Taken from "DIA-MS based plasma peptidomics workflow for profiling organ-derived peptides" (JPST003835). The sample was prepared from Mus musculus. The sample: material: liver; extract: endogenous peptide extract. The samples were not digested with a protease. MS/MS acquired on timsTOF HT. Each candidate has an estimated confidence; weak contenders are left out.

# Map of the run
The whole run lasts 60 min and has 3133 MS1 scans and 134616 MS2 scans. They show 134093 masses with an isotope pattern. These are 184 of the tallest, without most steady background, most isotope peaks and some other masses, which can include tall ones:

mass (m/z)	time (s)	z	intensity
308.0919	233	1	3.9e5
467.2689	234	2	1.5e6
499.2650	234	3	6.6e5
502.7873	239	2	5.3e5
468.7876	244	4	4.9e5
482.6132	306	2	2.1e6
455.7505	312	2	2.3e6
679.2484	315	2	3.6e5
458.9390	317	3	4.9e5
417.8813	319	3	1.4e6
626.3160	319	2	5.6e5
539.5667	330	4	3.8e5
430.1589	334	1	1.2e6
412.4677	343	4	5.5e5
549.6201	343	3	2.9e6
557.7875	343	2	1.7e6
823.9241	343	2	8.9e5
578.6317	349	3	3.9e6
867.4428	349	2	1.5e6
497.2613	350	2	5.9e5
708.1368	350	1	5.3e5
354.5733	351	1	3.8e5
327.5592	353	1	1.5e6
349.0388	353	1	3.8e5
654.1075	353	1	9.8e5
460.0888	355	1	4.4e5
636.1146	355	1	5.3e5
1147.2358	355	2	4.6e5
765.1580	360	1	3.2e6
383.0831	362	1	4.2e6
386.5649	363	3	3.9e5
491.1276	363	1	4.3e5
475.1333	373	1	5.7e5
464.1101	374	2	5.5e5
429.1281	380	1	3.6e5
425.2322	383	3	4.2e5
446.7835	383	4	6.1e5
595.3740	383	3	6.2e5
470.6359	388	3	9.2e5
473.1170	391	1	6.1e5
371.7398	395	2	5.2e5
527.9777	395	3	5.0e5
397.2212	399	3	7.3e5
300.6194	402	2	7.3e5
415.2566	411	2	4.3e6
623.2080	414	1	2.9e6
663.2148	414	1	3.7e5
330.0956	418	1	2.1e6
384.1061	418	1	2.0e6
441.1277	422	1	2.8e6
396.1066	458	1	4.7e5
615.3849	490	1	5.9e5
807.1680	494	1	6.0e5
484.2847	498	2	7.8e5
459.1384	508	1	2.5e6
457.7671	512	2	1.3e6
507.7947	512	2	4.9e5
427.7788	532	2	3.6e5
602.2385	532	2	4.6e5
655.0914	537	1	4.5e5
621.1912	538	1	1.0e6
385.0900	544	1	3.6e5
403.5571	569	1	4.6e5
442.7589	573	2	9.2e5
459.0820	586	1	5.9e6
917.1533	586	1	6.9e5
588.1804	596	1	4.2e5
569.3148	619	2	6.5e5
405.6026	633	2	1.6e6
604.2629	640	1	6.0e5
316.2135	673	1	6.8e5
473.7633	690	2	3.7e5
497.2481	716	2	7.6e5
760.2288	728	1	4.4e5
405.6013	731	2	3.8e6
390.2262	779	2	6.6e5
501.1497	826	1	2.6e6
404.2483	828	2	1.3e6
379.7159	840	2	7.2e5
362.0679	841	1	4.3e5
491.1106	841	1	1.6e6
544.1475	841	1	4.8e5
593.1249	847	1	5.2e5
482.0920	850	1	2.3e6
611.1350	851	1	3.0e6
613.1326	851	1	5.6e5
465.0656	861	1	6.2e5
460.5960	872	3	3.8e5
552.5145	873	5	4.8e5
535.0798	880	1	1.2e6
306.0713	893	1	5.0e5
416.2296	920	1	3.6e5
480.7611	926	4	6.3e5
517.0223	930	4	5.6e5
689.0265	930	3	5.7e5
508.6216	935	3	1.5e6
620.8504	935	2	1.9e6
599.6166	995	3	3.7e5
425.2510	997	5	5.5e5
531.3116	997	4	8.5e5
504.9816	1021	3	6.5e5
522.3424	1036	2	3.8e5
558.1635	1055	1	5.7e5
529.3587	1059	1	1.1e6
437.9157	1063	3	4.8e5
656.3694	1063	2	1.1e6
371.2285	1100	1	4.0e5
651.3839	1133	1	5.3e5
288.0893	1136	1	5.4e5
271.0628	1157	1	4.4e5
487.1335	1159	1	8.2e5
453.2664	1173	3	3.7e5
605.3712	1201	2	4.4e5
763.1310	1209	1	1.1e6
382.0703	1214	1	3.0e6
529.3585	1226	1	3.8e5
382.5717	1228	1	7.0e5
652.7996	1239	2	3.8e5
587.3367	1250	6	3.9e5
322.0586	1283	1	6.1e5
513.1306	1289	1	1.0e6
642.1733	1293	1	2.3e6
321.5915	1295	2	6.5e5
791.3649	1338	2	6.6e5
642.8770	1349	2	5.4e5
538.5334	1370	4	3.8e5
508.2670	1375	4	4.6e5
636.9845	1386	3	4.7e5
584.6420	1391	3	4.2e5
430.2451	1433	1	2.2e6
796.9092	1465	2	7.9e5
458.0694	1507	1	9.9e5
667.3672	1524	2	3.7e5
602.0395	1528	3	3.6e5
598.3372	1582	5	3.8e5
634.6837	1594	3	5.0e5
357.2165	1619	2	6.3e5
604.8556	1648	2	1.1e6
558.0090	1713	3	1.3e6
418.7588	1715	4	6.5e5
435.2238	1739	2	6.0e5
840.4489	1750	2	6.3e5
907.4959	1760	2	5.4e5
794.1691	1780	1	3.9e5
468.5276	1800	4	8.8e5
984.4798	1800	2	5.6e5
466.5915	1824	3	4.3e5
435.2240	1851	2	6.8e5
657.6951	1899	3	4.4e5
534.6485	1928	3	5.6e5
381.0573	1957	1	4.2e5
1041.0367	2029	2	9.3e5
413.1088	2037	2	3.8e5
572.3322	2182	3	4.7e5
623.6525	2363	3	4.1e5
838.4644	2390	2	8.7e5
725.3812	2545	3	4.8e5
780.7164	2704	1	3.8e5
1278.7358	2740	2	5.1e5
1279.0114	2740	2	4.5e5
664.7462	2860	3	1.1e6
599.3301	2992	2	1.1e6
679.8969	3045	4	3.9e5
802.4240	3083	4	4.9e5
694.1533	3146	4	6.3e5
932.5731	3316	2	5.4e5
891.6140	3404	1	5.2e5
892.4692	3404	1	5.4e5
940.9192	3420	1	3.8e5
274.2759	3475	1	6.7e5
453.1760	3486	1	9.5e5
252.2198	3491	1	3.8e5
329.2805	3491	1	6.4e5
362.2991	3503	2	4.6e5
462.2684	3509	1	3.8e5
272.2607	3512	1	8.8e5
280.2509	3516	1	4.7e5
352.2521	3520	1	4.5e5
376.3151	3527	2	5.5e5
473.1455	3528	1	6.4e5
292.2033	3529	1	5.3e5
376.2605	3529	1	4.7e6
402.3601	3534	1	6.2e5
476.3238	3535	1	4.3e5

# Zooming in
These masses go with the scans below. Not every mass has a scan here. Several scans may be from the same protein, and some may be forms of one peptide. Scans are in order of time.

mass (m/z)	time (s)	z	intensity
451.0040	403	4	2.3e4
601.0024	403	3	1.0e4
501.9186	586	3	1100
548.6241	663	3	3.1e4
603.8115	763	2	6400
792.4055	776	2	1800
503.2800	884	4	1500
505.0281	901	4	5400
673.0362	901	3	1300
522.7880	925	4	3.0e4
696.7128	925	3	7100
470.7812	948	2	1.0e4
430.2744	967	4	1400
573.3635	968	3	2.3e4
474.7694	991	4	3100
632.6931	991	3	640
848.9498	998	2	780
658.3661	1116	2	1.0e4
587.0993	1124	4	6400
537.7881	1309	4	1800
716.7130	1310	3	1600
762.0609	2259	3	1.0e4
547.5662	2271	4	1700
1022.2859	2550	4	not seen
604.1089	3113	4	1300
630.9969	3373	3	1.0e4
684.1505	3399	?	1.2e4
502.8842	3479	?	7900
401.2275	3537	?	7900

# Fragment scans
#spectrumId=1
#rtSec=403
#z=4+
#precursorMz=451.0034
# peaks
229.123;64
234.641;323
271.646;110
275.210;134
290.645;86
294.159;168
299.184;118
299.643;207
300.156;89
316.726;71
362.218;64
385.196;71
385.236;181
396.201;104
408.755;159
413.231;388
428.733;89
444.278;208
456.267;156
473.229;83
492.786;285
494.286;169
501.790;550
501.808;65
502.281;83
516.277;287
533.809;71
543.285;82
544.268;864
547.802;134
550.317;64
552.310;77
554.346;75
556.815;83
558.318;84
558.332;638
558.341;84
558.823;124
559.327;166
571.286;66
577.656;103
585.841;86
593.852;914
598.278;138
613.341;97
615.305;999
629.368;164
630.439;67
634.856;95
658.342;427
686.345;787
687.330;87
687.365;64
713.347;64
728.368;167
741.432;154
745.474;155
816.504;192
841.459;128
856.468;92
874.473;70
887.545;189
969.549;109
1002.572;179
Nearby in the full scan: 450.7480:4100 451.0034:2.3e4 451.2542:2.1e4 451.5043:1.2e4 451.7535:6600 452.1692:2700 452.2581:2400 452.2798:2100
Call: AARNMAALDAADRAKKK
Conf.: 99%
Protein: CDP-diacylglycerol--inositol 3-phosphatidyltransferase (Cdipt, Q8VDP6)
Marked peaks:
275.210,y2
299.184,b3
299.643,b6-NH3++
300.156,internal-ALD
396.201,b4-NH3
408.755,y7++
413.231,b4
444.278,y8++
473.229,internal-ARNM
492.786,y9-H2O++
501.790,y9++
516.277,a5
544.268,b5
558.332,y10++
593.852,y11++
598.278,b6-NH3
615.305,b6
629.368,y12++
630.439,y5
686.345,b7
745.474,y6
816.504,y7
856.468,y16-H2O++
887.545,y8
1002.572,y9

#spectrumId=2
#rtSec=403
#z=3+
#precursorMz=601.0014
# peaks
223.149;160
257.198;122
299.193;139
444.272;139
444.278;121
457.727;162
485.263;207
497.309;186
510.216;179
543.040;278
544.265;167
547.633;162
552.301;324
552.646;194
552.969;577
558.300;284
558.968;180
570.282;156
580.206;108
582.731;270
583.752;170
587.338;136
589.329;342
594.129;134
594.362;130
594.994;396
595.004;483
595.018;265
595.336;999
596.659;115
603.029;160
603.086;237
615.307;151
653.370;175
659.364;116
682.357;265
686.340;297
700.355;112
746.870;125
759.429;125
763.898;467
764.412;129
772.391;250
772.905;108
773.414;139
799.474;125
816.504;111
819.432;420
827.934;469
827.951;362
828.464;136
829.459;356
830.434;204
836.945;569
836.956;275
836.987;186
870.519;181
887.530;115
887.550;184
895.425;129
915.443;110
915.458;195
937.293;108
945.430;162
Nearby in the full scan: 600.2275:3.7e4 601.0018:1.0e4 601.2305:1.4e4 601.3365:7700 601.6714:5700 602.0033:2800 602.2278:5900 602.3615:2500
Same neutral mass as scan 1, at another charge and at about the same time. Shared peaks include scan 1's b5, b6, b7, y7, y8 and y8++.
Call: AARNMAALDAADRAKKK
Conf.: 90%
Protein: CDP-diacylglycerol--inositol 3-phosphatidyltransferase (Cdipt, Q8VDP6)
Marked peaks:
257.198,y2-H2O
444.272,y8++
457.727,b9++
544.265,b5
594.994,prec-H2O+++
595.336,prec-NH3+++
615.307,b6
686.340,b7
763.898,b15++
799.474,y7-NH3
816.504,y7
819.432,b16-NH3++
827.951,b16++
870.519,y8-NH3
887.550,y8

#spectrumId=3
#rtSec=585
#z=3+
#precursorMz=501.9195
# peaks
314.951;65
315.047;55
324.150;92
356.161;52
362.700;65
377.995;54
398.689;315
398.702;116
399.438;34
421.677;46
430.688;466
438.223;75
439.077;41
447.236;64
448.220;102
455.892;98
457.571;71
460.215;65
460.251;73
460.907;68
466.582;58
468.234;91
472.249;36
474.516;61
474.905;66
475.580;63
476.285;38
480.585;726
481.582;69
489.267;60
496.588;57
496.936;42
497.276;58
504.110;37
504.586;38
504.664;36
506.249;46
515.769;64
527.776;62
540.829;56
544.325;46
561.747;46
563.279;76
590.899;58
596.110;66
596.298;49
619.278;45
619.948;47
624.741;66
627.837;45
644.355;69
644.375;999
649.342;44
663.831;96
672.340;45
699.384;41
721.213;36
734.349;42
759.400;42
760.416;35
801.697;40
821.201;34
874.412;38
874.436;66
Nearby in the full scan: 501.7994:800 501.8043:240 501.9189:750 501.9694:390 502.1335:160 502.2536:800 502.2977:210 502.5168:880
Call: (+42.01)-M(+15.99)QRRDDPASRLT
Conf.: 90%
Protein: KH domain-containing, RNA-binding, signal transduction-associated protein 1 (Khdrbs1, Q60749)
Marked peaks:
430.688,b6++
476.285,y4
480.585,prec-CH4SO+++
515.769,y9++
644.375,y6
649.342,y11-NH3++
759.400,y7
874.436,y8

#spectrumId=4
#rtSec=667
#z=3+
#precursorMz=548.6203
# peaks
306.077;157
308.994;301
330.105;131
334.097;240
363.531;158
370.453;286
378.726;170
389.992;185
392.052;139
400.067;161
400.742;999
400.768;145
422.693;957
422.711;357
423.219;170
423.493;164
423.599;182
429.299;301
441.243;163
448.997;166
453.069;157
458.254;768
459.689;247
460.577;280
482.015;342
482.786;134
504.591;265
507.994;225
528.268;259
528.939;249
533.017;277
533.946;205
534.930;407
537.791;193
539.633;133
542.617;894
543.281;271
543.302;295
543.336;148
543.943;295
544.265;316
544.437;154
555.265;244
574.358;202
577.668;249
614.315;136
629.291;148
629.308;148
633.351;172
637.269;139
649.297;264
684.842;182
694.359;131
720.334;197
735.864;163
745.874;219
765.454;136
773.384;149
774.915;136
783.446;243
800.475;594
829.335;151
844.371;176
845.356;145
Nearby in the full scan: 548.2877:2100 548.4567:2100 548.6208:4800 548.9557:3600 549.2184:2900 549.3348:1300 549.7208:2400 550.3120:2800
Call: (+42.01)-MQRRDDPASRLTR
Conf.: 90%
Protein: KH domain-containing, RNA-binding, signal transduction-associated protein 1 (Khdrbs1, Q60749)
Marked peaks:
400.742,y7++
422.693,b6++
458.254,y8++
542.617,prec-H2O+++
614.315,b4
684.842,b11++
783.446,y7-NH3
800.475,y7
844.371,b6

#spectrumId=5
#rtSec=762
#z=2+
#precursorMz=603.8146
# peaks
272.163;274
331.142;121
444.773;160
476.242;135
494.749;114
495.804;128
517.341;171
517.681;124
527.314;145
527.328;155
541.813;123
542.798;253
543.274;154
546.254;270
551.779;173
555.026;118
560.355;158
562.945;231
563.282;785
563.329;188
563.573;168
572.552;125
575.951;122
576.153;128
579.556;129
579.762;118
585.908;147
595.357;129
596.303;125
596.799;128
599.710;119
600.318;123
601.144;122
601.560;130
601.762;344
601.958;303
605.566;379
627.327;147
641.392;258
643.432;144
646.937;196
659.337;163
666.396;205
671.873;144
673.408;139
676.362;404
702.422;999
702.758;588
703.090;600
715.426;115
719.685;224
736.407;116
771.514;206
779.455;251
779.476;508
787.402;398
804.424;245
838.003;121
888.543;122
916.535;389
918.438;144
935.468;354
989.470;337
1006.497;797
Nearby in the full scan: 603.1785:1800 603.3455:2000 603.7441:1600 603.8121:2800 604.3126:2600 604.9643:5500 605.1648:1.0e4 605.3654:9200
Call: TVAMQISQKNS
Conf.: 99%
Protein: Aldehyde dehydrogenase, cytosolic 1 (Aldh1a7, O35945)
Marked peaks:
272.163,b3
331.142,internal-AMQ
476.242,y4
494.749,y9-H2O++
546.254,y5-NH3
563.282,y5
627.327,b6-NH3
659.337,y6-NH3
676.362,y6
787.402,y7-NH3
804.424,y7
918.438,y8-NH3
935.468,y8
989.470,y9-NH3
1006.497,y9

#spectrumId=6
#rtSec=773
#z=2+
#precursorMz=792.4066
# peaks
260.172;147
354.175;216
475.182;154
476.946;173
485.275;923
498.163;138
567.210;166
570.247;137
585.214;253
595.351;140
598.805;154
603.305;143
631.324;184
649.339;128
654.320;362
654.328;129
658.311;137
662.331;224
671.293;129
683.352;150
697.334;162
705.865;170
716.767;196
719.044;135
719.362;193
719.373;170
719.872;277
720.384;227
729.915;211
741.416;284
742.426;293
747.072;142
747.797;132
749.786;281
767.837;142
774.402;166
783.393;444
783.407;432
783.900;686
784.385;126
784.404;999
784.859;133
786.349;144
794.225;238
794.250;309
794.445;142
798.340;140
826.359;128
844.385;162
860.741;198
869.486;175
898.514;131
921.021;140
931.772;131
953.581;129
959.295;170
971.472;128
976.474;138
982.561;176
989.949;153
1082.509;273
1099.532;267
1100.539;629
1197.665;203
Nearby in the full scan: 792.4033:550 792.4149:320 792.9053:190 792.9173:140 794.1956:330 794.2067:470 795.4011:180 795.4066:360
Call: QEESQLQKQPQLQ
Conf.: 99%
Protein: Hydroxysteroid dehydrogenase-like protein 2 (Hsdl2, Q2TPA8)
Marked peaks:
354.175,internal-QPQ
485.275,y4
585.214,b5-NH3
598.805,b10++
654.320,b11-NH3++
719.373,b12++
719.872,y12-NH3++
741.416,y6
783.393,prec-H2O++
783.900,prec-NH3++
784.404,prec-NH3++ 13C
826.359,b7-NH3
869.486,y7
971.472,b8
982.561,y8
1082.509,b9-NH3
1099.532,b9
1197.665,y10

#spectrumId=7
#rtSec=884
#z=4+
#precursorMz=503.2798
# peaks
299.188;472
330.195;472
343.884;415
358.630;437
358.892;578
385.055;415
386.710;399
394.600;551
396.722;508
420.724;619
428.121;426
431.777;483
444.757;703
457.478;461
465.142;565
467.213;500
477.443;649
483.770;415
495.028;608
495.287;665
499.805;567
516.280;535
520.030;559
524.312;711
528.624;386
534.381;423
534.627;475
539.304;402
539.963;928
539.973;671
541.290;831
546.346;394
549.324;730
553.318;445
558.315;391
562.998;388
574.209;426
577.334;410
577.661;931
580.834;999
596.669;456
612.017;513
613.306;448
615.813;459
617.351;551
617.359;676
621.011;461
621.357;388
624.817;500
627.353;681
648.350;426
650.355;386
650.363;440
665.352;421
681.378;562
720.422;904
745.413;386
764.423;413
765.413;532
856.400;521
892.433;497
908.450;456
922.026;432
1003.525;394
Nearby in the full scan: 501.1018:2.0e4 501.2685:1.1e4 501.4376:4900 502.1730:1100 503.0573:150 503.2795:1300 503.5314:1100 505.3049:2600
Call: RYSGKKPATLGSNTRLFN
Conf.: 90%
Protein: UDP-glucuronosyltransferase 2A3 (Ugt2a3, Q8BWQ1)
Marked peaks:
444.757,b8++
495.287,b9++
539.963,b15+++
549.324,y4
577.661,b16+++
650.363,y5
720.422,b6
765.413,y14-NH3++
908.450,y8
1003.525,y9-H2O

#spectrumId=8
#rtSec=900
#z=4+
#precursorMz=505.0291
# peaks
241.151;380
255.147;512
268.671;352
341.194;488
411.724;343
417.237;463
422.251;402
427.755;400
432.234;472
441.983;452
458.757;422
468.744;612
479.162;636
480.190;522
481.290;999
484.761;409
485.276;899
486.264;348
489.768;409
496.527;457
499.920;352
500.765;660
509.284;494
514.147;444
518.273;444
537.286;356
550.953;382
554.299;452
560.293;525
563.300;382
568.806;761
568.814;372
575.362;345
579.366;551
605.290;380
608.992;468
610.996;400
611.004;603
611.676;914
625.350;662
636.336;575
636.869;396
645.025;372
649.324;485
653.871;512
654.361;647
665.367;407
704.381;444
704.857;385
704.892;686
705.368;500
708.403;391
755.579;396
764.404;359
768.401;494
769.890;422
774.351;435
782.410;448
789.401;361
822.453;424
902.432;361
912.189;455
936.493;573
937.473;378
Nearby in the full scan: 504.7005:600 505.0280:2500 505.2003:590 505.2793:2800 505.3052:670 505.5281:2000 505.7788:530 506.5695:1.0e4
Call: SVKGHTTGLSLNNERLYK
Conf.: 99%
Protein: Microsomal triglyceride transfer protein large subunit (Mttp, O08601)
Marked peaks:
255.147,b5++
411.724,y6++
417.237,y10+++
422.251,internal-VKGH
432.234,b9-H2O++
468.744,y7++
481.290,a5
484.761,b10++
500.765,prec-NH3++++
509.284,b5
560.293,y9-NH3++
568.806,y9++
579.366,y4
610.996,y16+++
625.350,y10++
653.871,y11++
704.381,y12++
708.403,y5
768.401,b8
789.401,b15-NH3++
822.453,y6
936.493,y7

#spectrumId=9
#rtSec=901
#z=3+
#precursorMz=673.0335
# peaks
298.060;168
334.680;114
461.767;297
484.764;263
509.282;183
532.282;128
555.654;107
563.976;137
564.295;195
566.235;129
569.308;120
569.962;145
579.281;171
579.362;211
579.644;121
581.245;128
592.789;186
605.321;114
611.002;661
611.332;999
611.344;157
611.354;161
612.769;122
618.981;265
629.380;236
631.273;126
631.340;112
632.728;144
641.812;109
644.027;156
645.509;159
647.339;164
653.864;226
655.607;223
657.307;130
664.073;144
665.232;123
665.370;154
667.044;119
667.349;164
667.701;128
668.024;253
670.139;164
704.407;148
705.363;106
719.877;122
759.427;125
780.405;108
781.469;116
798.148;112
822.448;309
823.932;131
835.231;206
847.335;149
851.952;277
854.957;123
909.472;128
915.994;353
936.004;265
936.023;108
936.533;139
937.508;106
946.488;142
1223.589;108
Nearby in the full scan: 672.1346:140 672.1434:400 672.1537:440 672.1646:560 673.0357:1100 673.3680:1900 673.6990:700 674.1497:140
The same neutral mass as scan 8, in a different charge state and at about the same time. The peaks in common include scan 8's b5, b10++, y4, y6, y11++ and y16+++.
Call: SVKGHTTGLSLNNERLYK
Conf.: 90%
Protein: Microsomal triglyceride transfer protein large subunit (Mttp, O08601)
Marked peaks:
484.764,b10++
509.282,b5
579.362,y4
611.002,y16+++
611.332,y16+++ 13C
644.027,y17+++
653.864,y11++
667.044,prec-H2O+++
667.349,prec-NH3+++
719.877,b14++
822.448,y6
851.952,y15++
915.994,y16++
936.004,b17++

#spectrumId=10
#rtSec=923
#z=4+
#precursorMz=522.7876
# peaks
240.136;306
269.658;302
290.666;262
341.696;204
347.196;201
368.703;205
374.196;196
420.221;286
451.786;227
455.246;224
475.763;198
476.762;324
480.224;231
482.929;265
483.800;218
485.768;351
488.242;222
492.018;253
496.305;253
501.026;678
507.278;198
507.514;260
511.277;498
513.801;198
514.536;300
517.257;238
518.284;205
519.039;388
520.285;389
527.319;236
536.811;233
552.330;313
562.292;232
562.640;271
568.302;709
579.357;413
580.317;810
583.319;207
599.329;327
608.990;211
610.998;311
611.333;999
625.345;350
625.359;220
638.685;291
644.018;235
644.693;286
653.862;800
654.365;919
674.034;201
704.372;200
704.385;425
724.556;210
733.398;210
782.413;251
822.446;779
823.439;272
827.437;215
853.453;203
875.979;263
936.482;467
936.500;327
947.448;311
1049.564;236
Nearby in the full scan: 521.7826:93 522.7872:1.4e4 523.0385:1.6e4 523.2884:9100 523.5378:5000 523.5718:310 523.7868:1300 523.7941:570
Compared with scan 8, the neutral mass is about 71.03 Da heavier. Shared peaks include that scan's y4, y6, y7, y10++, y11++, y12++ and y16+++. Moved by the same mass, divided by the ion's charge: scan 8's b5 to 580.317 (b6 here), b5++ to 290.666 (b6++ here), b10++ to 520.285 (b11++ here).
Call: ASVKGHTTGLSLNNERLYK
Conf.: 99%
Protein: Microsomal triglyceride transfer protein large subunit (Mttp, O08601)
Marked peaks:
240.136,b3-H2O
290.666,b6++
347.196,b11+++
420.221,b9++
476.762,b10++
511.277,b11-H2O++
518.284,prec-H2O++++
520.285,b11++
568.302,y15+++
579.357,y4
580.317,b6
610.998,y16+++
625.345,y10++
644.018,y17+++
653.862,y11++
654.365,y11++ 13C
704.385,y12++
782.413,b8
822.446,y6
823.439,y14++
936.482,y7
1049.564,y8

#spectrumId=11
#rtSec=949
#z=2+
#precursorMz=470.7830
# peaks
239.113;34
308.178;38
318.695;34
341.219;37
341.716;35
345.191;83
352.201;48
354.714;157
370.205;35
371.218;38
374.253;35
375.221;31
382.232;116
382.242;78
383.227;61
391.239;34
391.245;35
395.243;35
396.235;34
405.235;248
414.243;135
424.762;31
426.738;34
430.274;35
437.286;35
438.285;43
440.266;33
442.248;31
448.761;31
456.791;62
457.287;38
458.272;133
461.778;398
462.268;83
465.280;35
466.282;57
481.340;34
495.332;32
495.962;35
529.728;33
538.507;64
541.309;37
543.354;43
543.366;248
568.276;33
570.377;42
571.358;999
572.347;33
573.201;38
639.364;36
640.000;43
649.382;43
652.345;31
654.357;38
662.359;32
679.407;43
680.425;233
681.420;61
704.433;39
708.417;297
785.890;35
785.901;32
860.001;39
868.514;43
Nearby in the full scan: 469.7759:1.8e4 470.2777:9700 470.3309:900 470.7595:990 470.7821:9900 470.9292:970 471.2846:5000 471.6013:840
Call: SRTIIHTL
Conf.: 99%
Protein: Large ribosomal subunit protein uL22m (Mrpl22, Q8BU88)
Marked peaks:
239.113,internal-HT
345.191,b3
352.201,y3-H2O
354.714,b6++
370.205,y3
396.235,b7-H2O++
405.235,b7++
440.266,b4-H2O
458.272,b4
461.778,prec-H2O++
462.268,prec-NH3++
465.280,y4-H2O
543.366,a5
571.358,b5
679.407,y6-H2O
680.425,a6
708.417,b6

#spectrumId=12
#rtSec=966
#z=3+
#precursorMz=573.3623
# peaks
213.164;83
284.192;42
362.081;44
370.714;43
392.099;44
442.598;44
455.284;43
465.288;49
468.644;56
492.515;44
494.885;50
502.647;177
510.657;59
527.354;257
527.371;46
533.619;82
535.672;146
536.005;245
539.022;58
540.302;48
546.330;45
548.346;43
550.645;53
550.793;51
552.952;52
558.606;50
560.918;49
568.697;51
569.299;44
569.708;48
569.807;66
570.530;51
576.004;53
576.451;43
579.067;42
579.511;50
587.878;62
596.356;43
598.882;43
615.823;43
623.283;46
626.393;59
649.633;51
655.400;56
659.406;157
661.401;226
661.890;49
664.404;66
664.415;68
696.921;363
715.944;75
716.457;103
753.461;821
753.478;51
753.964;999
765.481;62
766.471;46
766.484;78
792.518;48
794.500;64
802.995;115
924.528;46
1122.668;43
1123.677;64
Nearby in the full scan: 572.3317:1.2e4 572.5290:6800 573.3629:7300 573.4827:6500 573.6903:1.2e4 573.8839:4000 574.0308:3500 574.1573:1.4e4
Call: IVIAAKTTQKHPKLLG
Conf.: 99%
Protein: Hydroxysteroid dehydrogenase-like protein 2 (Hsdl2, Q2TPA8)
Marked peaks:
213.164,b2
502.647,y14+++
527.354,y5
596.356,b11++
661.401,y12++
664.415,y6
696.921,y13++
753.461,y14++
753.964,y14++ 13C
765.481,b14++
792.518,y7
802.995,y15++
1122.668,y10

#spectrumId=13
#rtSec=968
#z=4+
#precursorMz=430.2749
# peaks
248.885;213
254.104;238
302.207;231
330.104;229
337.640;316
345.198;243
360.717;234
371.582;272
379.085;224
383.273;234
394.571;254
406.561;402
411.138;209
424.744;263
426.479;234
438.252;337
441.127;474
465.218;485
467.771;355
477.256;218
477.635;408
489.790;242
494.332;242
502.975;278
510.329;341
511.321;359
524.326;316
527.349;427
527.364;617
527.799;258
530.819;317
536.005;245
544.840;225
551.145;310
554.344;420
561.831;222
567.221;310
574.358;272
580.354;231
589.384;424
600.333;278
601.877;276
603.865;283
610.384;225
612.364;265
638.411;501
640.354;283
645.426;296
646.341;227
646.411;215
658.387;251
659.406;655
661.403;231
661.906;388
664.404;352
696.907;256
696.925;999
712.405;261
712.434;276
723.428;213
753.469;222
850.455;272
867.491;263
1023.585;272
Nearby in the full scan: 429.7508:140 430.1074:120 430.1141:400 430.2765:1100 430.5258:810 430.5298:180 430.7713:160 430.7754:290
Same neutral mass as scan 12, in a different charge state and at about the same time. Recurring here: that scan's y5, y6, y12++, y13++ and y14++.
Call: IVIAAKTTQKHPKLLG
Conf.: 99%
Protein: Hydroxysteroid dehydrogenase-like protein 2 (Hsdl2, Q2TPA8)
Marked peaks:
302.207,y3
510.329,y5-NH3
511.321,y9++
527.349,y5
561.831,y10++
661.403,y12++
664.404,y6
696.925,y13++
753.469,y14++

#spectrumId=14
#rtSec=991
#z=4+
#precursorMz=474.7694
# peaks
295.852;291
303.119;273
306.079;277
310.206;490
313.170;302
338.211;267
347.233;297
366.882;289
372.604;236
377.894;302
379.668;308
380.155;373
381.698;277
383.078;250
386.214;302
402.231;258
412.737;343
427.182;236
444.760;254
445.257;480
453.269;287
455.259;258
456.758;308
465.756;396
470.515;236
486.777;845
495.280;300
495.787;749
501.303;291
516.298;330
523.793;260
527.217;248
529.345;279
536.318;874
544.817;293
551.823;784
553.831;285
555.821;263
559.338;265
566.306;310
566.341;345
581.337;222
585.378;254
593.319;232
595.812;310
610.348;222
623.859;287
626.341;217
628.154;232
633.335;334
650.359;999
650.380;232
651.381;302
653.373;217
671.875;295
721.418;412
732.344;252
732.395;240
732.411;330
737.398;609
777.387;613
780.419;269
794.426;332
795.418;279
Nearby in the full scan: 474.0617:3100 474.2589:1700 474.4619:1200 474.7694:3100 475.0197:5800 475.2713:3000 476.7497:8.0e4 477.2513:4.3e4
Relative to scan 7, the neutral mass is about 114.04 Da lighter. Recurring here: that scan's b8++ and b9++. Moved by the same mass: that scan's y5 to 536.318 (y4 here), y8 to 794.426 (y7 here).
Call: RYSGKKPATLGSNTRLF
Conf.: 90%
Protein: UDP-glucuronosyltransferase 2A3 (Ugt2a3, Q8BWQ1)
Marked peaks:
444.760,b8++
445.257,y8-H2O++
470.515,prec-NH3++++
495.280,b9++
536.318,y4
551.823,b10++
623.859,b12++
633.335,y5-NH3
650.359,y5
671.875,b13-H2O++
737.398,y6
777.387,y7-NH3
780.419,y15-NH3++
794.426,y7

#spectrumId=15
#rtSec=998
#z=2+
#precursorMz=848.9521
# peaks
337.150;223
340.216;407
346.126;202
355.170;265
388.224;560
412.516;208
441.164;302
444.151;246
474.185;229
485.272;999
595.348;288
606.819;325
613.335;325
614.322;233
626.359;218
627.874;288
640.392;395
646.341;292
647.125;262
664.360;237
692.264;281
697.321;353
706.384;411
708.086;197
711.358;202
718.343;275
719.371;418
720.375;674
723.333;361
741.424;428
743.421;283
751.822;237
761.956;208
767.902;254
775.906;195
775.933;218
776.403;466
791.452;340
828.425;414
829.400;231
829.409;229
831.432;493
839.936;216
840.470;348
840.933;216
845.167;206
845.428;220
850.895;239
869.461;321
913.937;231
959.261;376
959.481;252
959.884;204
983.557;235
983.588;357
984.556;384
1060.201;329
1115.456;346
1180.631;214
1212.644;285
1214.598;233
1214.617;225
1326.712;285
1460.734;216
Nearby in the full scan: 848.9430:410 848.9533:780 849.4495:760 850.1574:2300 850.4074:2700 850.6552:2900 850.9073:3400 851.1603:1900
Against scan 6, the neutral mass is about 113.09 Da heavier. Recurring here: scan 6's y4 and y6. Shifted by that mass, divided by the ion's charge: scan 6's b9 to 1212.644 (b10 here), b12++ to 775.906 (b13++ here).
Call: LQEESQLQKQPQLQ
Conf.: 99%
Protein: Hydroxysteroid dehydrogenase-like protein 2 (Hsdl2, Q2TPA8)
Marked peaks:
346.126,internal-EES
388.224,y3
474.185,internal-QEES
485.272,y4
606.819,b10++
613.335,y5
646.341,b11-H2O++
697.321,b6-H2O
719.371,b12++
741.424,y6
775.906,b13++
828.425,b7
839.936,prec-H2O++
1180.631,y10-NH3
1212.644,b10
1326.712,y11

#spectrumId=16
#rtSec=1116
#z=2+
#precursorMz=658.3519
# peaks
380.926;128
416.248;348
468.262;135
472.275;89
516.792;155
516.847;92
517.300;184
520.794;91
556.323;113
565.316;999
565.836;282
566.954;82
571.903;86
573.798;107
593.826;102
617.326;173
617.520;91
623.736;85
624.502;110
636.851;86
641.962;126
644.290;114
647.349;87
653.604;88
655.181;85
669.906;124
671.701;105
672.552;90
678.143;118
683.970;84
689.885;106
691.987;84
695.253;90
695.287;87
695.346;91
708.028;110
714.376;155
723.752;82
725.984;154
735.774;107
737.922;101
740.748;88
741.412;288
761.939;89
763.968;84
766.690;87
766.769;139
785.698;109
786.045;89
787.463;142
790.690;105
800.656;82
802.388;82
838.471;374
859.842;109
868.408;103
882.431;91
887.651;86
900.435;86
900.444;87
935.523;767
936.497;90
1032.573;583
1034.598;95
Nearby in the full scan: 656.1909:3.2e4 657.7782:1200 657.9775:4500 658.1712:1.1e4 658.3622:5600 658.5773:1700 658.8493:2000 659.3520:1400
Call: EGPPPPPEVPKTA
Conf.: 99%
Protein: Large ribosomal subunit protein uL22m (Mrpl22, Q8BU88)
Marked peaks:
416.248,y4
468.262,y9++
516.792,y10++
565.316,y11++
593.826,y12++
617.326,internal-PPPPEV
741.412,y7
838.471,y8
882.431,b9-H2O
900.444,b9
935.523,y9
1032.573,y10

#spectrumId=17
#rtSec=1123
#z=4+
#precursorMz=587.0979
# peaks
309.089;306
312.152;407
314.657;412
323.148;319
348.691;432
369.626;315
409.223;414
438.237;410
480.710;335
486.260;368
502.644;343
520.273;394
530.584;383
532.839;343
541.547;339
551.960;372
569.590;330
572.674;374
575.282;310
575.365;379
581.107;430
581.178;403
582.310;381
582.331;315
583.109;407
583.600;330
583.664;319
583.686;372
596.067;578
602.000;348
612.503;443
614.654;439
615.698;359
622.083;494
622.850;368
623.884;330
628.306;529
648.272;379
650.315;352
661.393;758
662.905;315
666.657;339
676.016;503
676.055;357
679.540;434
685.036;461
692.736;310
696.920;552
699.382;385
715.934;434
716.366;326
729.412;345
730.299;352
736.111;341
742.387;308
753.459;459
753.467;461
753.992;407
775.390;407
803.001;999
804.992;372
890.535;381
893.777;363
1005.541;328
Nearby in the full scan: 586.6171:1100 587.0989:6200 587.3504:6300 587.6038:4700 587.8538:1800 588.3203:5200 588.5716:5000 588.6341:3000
Against scan 12, this peptide measures about 627.30 Da heavier. Recurring here: that scan's y13++, y14++, y14+++ and y15++.
Call: AAKDGANIVIAAKTTQKHPKLLG
Conf.: 60%
Protein: Hydroxysteroid dehydrogenase-like protein 2 (Hsdl2, Q2TPA8), if the peptide is right
Marked peaks:
314.657,b7++
502.644,y14+++
628.306,b7
696.920,y13++
753.459,y14++
803.001,y15++

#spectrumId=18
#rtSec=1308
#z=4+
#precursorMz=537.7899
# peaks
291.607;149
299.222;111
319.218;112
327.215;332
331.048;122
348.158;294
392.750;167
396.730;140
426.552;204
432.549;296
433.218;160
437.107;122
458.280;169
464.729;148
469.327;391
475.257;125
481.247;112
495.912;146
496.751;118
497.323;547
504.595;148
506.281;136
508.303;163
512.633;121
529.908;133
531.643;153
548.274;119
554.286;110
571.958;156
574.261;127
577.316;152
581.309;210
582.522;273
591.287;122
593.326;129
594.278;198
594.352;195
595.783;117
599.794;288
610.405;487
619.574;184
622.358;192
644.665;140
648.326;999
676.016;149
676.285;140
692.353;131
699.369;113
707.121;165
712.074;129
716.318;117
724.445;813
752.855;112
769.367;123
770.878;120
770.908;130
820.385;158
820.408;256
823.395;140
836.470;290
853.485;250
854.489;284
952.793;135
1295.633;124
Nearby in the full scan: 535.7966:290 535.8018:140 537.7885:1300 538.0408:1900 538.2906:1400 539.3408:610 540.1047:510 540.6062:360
Call: AVRAVINEPSYKENAMRLS
Conf.: 99%
Protein: UDP-glucuronosyltransferase 2A3 (Ugt2a3, Q8BWQ1)
Marked peaks:
299.222,a3
327.215,b3
348.158,internal-PSY
432.549,y11+++
469.327,a5
497.323,b5
506.281,y4
577.316,y5
591.287,y10-NH3++
599.794,y10++
610.405,b6
648.326,y11++
724.445,b7
820.408,y7
836.470,b8-NH3
853.485,b8
1295.633,y11

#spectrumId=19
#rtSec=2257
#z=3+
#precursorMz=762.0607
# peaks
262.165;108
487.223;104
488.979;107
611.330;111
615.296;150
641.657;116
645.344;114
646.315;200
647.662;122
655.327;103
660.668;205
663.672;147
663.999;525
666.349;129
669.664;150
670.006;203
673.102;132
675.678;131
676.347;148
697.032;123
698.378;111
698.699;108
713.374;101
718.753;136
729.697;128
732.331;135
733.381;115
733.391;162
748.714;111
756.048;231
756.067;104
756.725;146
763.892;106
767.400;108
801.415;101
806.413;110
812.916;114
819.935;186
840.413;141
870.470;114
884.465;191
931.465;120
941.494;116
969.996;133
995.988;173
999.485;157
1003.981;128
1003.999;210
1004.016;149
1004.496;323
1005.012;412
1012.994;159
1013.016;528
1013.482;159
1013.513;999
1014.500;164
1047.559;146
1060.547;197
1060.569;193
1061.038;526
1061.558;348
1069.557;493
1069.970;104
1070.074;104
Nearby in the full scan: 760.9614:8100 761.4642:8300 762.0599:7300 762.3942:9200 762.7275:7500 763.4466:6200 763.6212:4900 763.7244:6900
Call: AQEKLYKEYLQMLQNGSLQ
Conf.: 60%
Protein: Cysteine--tRNA ligase, cytoplasmic (Cars1, Q9ER72), if the peptide is right
Marked peaks:
646.315,y6
733.391,b6
767.400,y13-H2O++
819.935,b13++
1004.496,b17-NH3++
1013.016,b17++
1013.513,b17++ 13C
1060.547,b18-H2O++
1061.038,b18-NH3++
1069.557,b18++

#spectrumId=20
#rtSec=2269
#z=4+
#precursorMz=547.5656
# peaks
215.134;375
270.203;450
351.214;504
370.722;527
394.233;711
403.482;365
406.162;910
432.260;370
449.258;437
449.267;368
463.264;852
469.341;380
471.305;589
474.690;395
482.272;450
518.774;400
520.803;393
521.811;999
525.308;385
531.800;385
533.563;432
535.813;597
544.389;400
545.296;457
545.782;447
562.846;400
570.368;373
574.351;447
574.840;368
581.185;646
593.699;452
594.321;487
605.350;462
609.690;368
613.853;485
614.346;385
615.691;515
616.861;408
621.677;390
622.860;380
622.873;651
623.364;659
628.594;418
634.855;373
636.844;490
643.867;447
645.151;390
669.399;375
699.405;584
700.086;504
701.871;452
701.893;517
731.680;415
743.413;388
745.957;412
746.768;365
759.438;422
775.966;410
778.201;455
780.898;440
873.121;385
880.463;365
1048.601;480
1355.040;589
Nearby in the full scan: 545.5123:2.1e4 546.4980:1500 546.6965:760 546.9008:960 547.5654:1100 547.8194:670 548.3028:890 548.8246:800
Call: GSAKAKELASPVFEEVKKLVG
Conf.: 90%
Protein: Tryptophan--tRNA ligase, mitochondrial (Wars2, Q9CYK1)
Marked peaks:
463.264,b10-H2O++
525.308,b6-H2O
544.389,y5
574.351,y10++
613.853,y11-H2O++
614.346,y11-NH3++
622.860,y11++
634.855,b13-H2O++
643.867,b13++
701.893,y13++
1048.601,y9

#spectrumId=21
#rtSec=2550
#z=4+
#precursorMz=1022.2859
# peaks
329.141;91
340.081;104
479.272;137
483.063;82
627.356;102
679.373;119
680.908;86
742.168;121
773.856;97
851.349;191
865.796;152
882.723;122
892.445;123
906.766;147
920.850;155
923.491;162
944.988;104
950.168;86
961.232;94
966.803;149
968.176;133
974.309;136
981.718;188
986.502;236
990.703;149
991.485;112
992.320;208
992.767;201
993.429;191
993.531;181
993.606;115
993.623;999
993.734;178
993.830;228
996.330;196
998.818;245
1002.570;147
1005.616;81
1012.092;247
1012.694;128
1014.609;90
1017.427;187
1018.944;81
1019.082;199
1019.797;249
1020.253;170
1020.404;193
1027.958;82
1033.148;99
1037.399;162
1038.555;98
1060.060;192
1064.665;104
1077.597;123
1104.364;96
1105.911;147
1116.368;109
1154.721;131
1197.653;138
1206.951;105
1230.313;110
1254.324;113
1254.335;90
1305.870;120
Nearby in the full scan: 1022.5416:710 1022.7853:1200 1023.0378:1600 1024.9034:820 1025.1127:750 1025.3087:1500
Call: unidentified

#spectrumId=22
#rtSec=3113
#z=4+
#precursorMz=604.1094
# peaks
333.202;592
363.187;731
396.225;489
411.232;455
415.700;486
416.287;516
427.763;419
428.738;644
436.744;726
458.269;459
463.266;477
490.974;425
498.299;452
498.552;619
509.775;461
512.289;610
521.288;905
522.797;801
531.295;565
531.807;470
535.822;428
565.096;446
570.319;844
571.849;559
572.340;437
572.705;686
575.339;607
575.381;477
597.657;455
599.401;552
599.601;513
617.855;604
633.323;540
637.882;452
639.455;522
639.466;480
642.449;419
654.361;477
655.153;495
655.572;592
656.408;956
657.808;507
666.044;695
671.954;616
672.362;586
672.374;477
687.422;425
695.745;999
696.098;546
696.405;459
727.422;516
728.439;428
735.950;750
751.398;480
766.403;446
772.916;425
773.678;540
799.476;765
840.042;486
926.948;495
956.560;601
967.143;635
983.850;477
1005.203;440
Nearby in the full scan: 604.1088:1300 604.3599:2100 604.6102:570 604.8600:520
Call: GSAKAKELASPVFEEVKKLVGIL
Conf.: 90%
Protein: Tryptophan--tRNA ligase, mitochondrial (Wars2, Q9CYK1)
Marked peaks:
428.738,b9++
463.266,b10-H2O++
490.974,y13+++
570.319,b12++
599.601,prec-H2O++++
637.882,y11++
642.449,y6
654.361,b7-H2O
672.362,b7
687.422,y12++
727.422,y13-NH3++
735.950,y13++
772.916,b15++

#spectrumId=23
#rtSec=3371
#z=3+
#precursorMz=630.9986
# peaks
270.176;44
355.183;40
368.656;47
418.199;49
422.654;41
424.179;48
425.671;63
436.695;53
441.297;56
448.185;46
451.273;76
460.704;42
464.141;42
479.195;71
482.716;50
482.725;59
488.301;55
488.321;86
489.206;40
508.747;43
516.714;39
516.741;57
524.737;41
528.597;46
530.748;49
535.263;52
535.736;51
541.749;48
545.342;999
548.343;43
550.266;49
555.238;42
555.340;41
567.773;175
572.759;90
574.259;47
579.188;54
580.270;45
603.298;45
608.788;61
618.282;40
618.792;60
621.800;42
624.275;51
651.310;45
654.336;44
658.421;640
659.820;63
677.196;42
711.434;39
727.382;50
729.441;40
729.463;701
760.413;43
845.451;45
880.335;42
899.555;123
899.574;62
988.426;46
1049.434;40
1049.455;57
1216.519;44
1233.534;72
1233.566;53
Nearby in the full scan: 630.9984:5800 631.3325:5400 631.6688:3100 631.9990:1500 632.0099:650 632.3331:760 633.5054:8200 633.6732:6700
Call: VGAFFSYCSSLAAVLLRS
Conf.: 60%
Protein: Zinc finger FYVE domain-containing protein 26 (Zfyve26, Q5DU37), if the peptide is right
Marked peaks:
488.321,y4
658.421,y6
729.463,y7
1049.434,b10
1233.566,b12

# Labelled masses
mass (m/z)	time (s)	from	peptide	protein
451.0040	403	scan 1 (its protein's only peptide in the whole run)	AARNMAALDAADRAKKK	Cdipt (rests on one peptide)
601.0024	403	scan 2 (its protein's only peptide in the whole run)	AARNMAALDAADRAKKK	Cdipt (rests on one peptide)
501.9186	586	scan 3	(+42.01)-M(+15.99)QRRDDPASRLT	Khdrbs1
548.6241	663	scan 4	(+42.01)-MQRRDDPASRLTR	Khdrbs1
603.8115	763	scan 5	TVAMQISQKNS	Aldh1a7
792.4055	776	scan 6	QEESQLQKQPQLQ	Hsdl2
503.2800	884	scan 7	RYSGKKPATLGSNTRLFN	Ugt2a3
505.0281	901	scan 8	SVKGHTTGLSLNNERLYK	Mttp
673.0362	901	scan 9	SVKGHTTGLSLNNERLYK	Mttp
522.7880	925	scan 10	ASVKGHTTGLSLNNERLYK	Mttp
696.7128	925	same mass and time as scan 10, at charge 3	ASVKGHTTGLSLNNERLYK	Mttp
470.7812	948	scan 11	SRTIIHTL	Mrpl22
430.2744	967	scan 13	IVIAAKTTQKHPKLLG	Hsdl2
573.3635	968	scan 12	IVIAAKTTQKHPKLLG	Hsdl2
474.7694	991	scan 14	RYSGKKPATLGSNTRLF	Ugt2a3
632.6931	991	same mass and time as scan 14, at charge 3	RYSGKKPATLGSNTRLF	Ugt2a3
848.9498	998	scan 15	LQEESQLQKQPQLQ	Hsdl2
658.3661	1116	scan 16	EGPPPPPEVPKTA	Mrpl22
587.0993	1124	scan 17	AAKDGANIVIAAKTTQKHPKLLG (uncertain)	Hsdl2, if the peptide is right
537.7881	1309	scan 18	AVRAVINEPSYKENAMRLS	Ugt2a3
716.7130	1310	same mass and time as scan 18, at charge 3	AVRAVINEPSYKENAMRLS	Ugt2a3
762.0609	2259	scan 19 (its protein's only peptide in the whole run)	AQEKLYKEYLQMLQNGSLQ (uncertain)	Cars1, if the peptide is right (rests on one peptide)
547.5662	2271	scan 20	GSAKAKELASPVFEEVKKLVG	Wars2
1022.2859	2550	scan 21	unassigned	-
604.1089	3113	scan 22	GSAKAKELASPVFEEVKKLVGIL	Wars2
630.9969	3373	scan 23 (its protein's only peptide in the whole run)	VGAFFSYCSSLAAVLLRS (uncertain)	Zfyve26, if the peptide is right (rests on one peptide)
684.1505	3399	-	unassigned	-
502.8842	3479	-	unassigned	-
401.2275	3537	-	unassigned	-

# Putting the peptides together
- Scans 3 and 4: 2 peptides of KH domain-containing, RNA-binding, signal transduction-associated protein 1 (Khdrbs1, Q60749). These scans cover residues 1-13 of its 443 residues.
- Scans 6, 12, 13 and 15: 3 peptides of Hydroxysteroid dehydrogenase-like protein 2 (Hsdl2, Q2TPA8). These scans cover residues 37-52 and 301-314 of its 490 residues. Scan 17 may belong here too.
- Scans 7, 14 and 18: 3 peptides of UDP-glucuronosyltransferase 2A3 (Ugt2a3, Q8BWQ1). These scans cover residues 338-355 and 428-446 of its 534 residues.
- Scans 8, 9 and 10: 2 peptides of Microsomal triglyceride transfer protein large subunit (Mttp, O08601). These scans cover residues 17-35 of its 894 residues.
- Scans 11 and 16: 2 peptides of Large ribosomal subunit protein uL22m (Mrpl22, Q8BU88). These scans cover residues 174-186 and 199-206 of its 206 residues.
- Scans 20 and 22: 2 peptides of Tryptophan--tRNA ligase, mitochondrial (Wars2, Q9CYK1). These scans cover residues 338-360 of its 360 residues.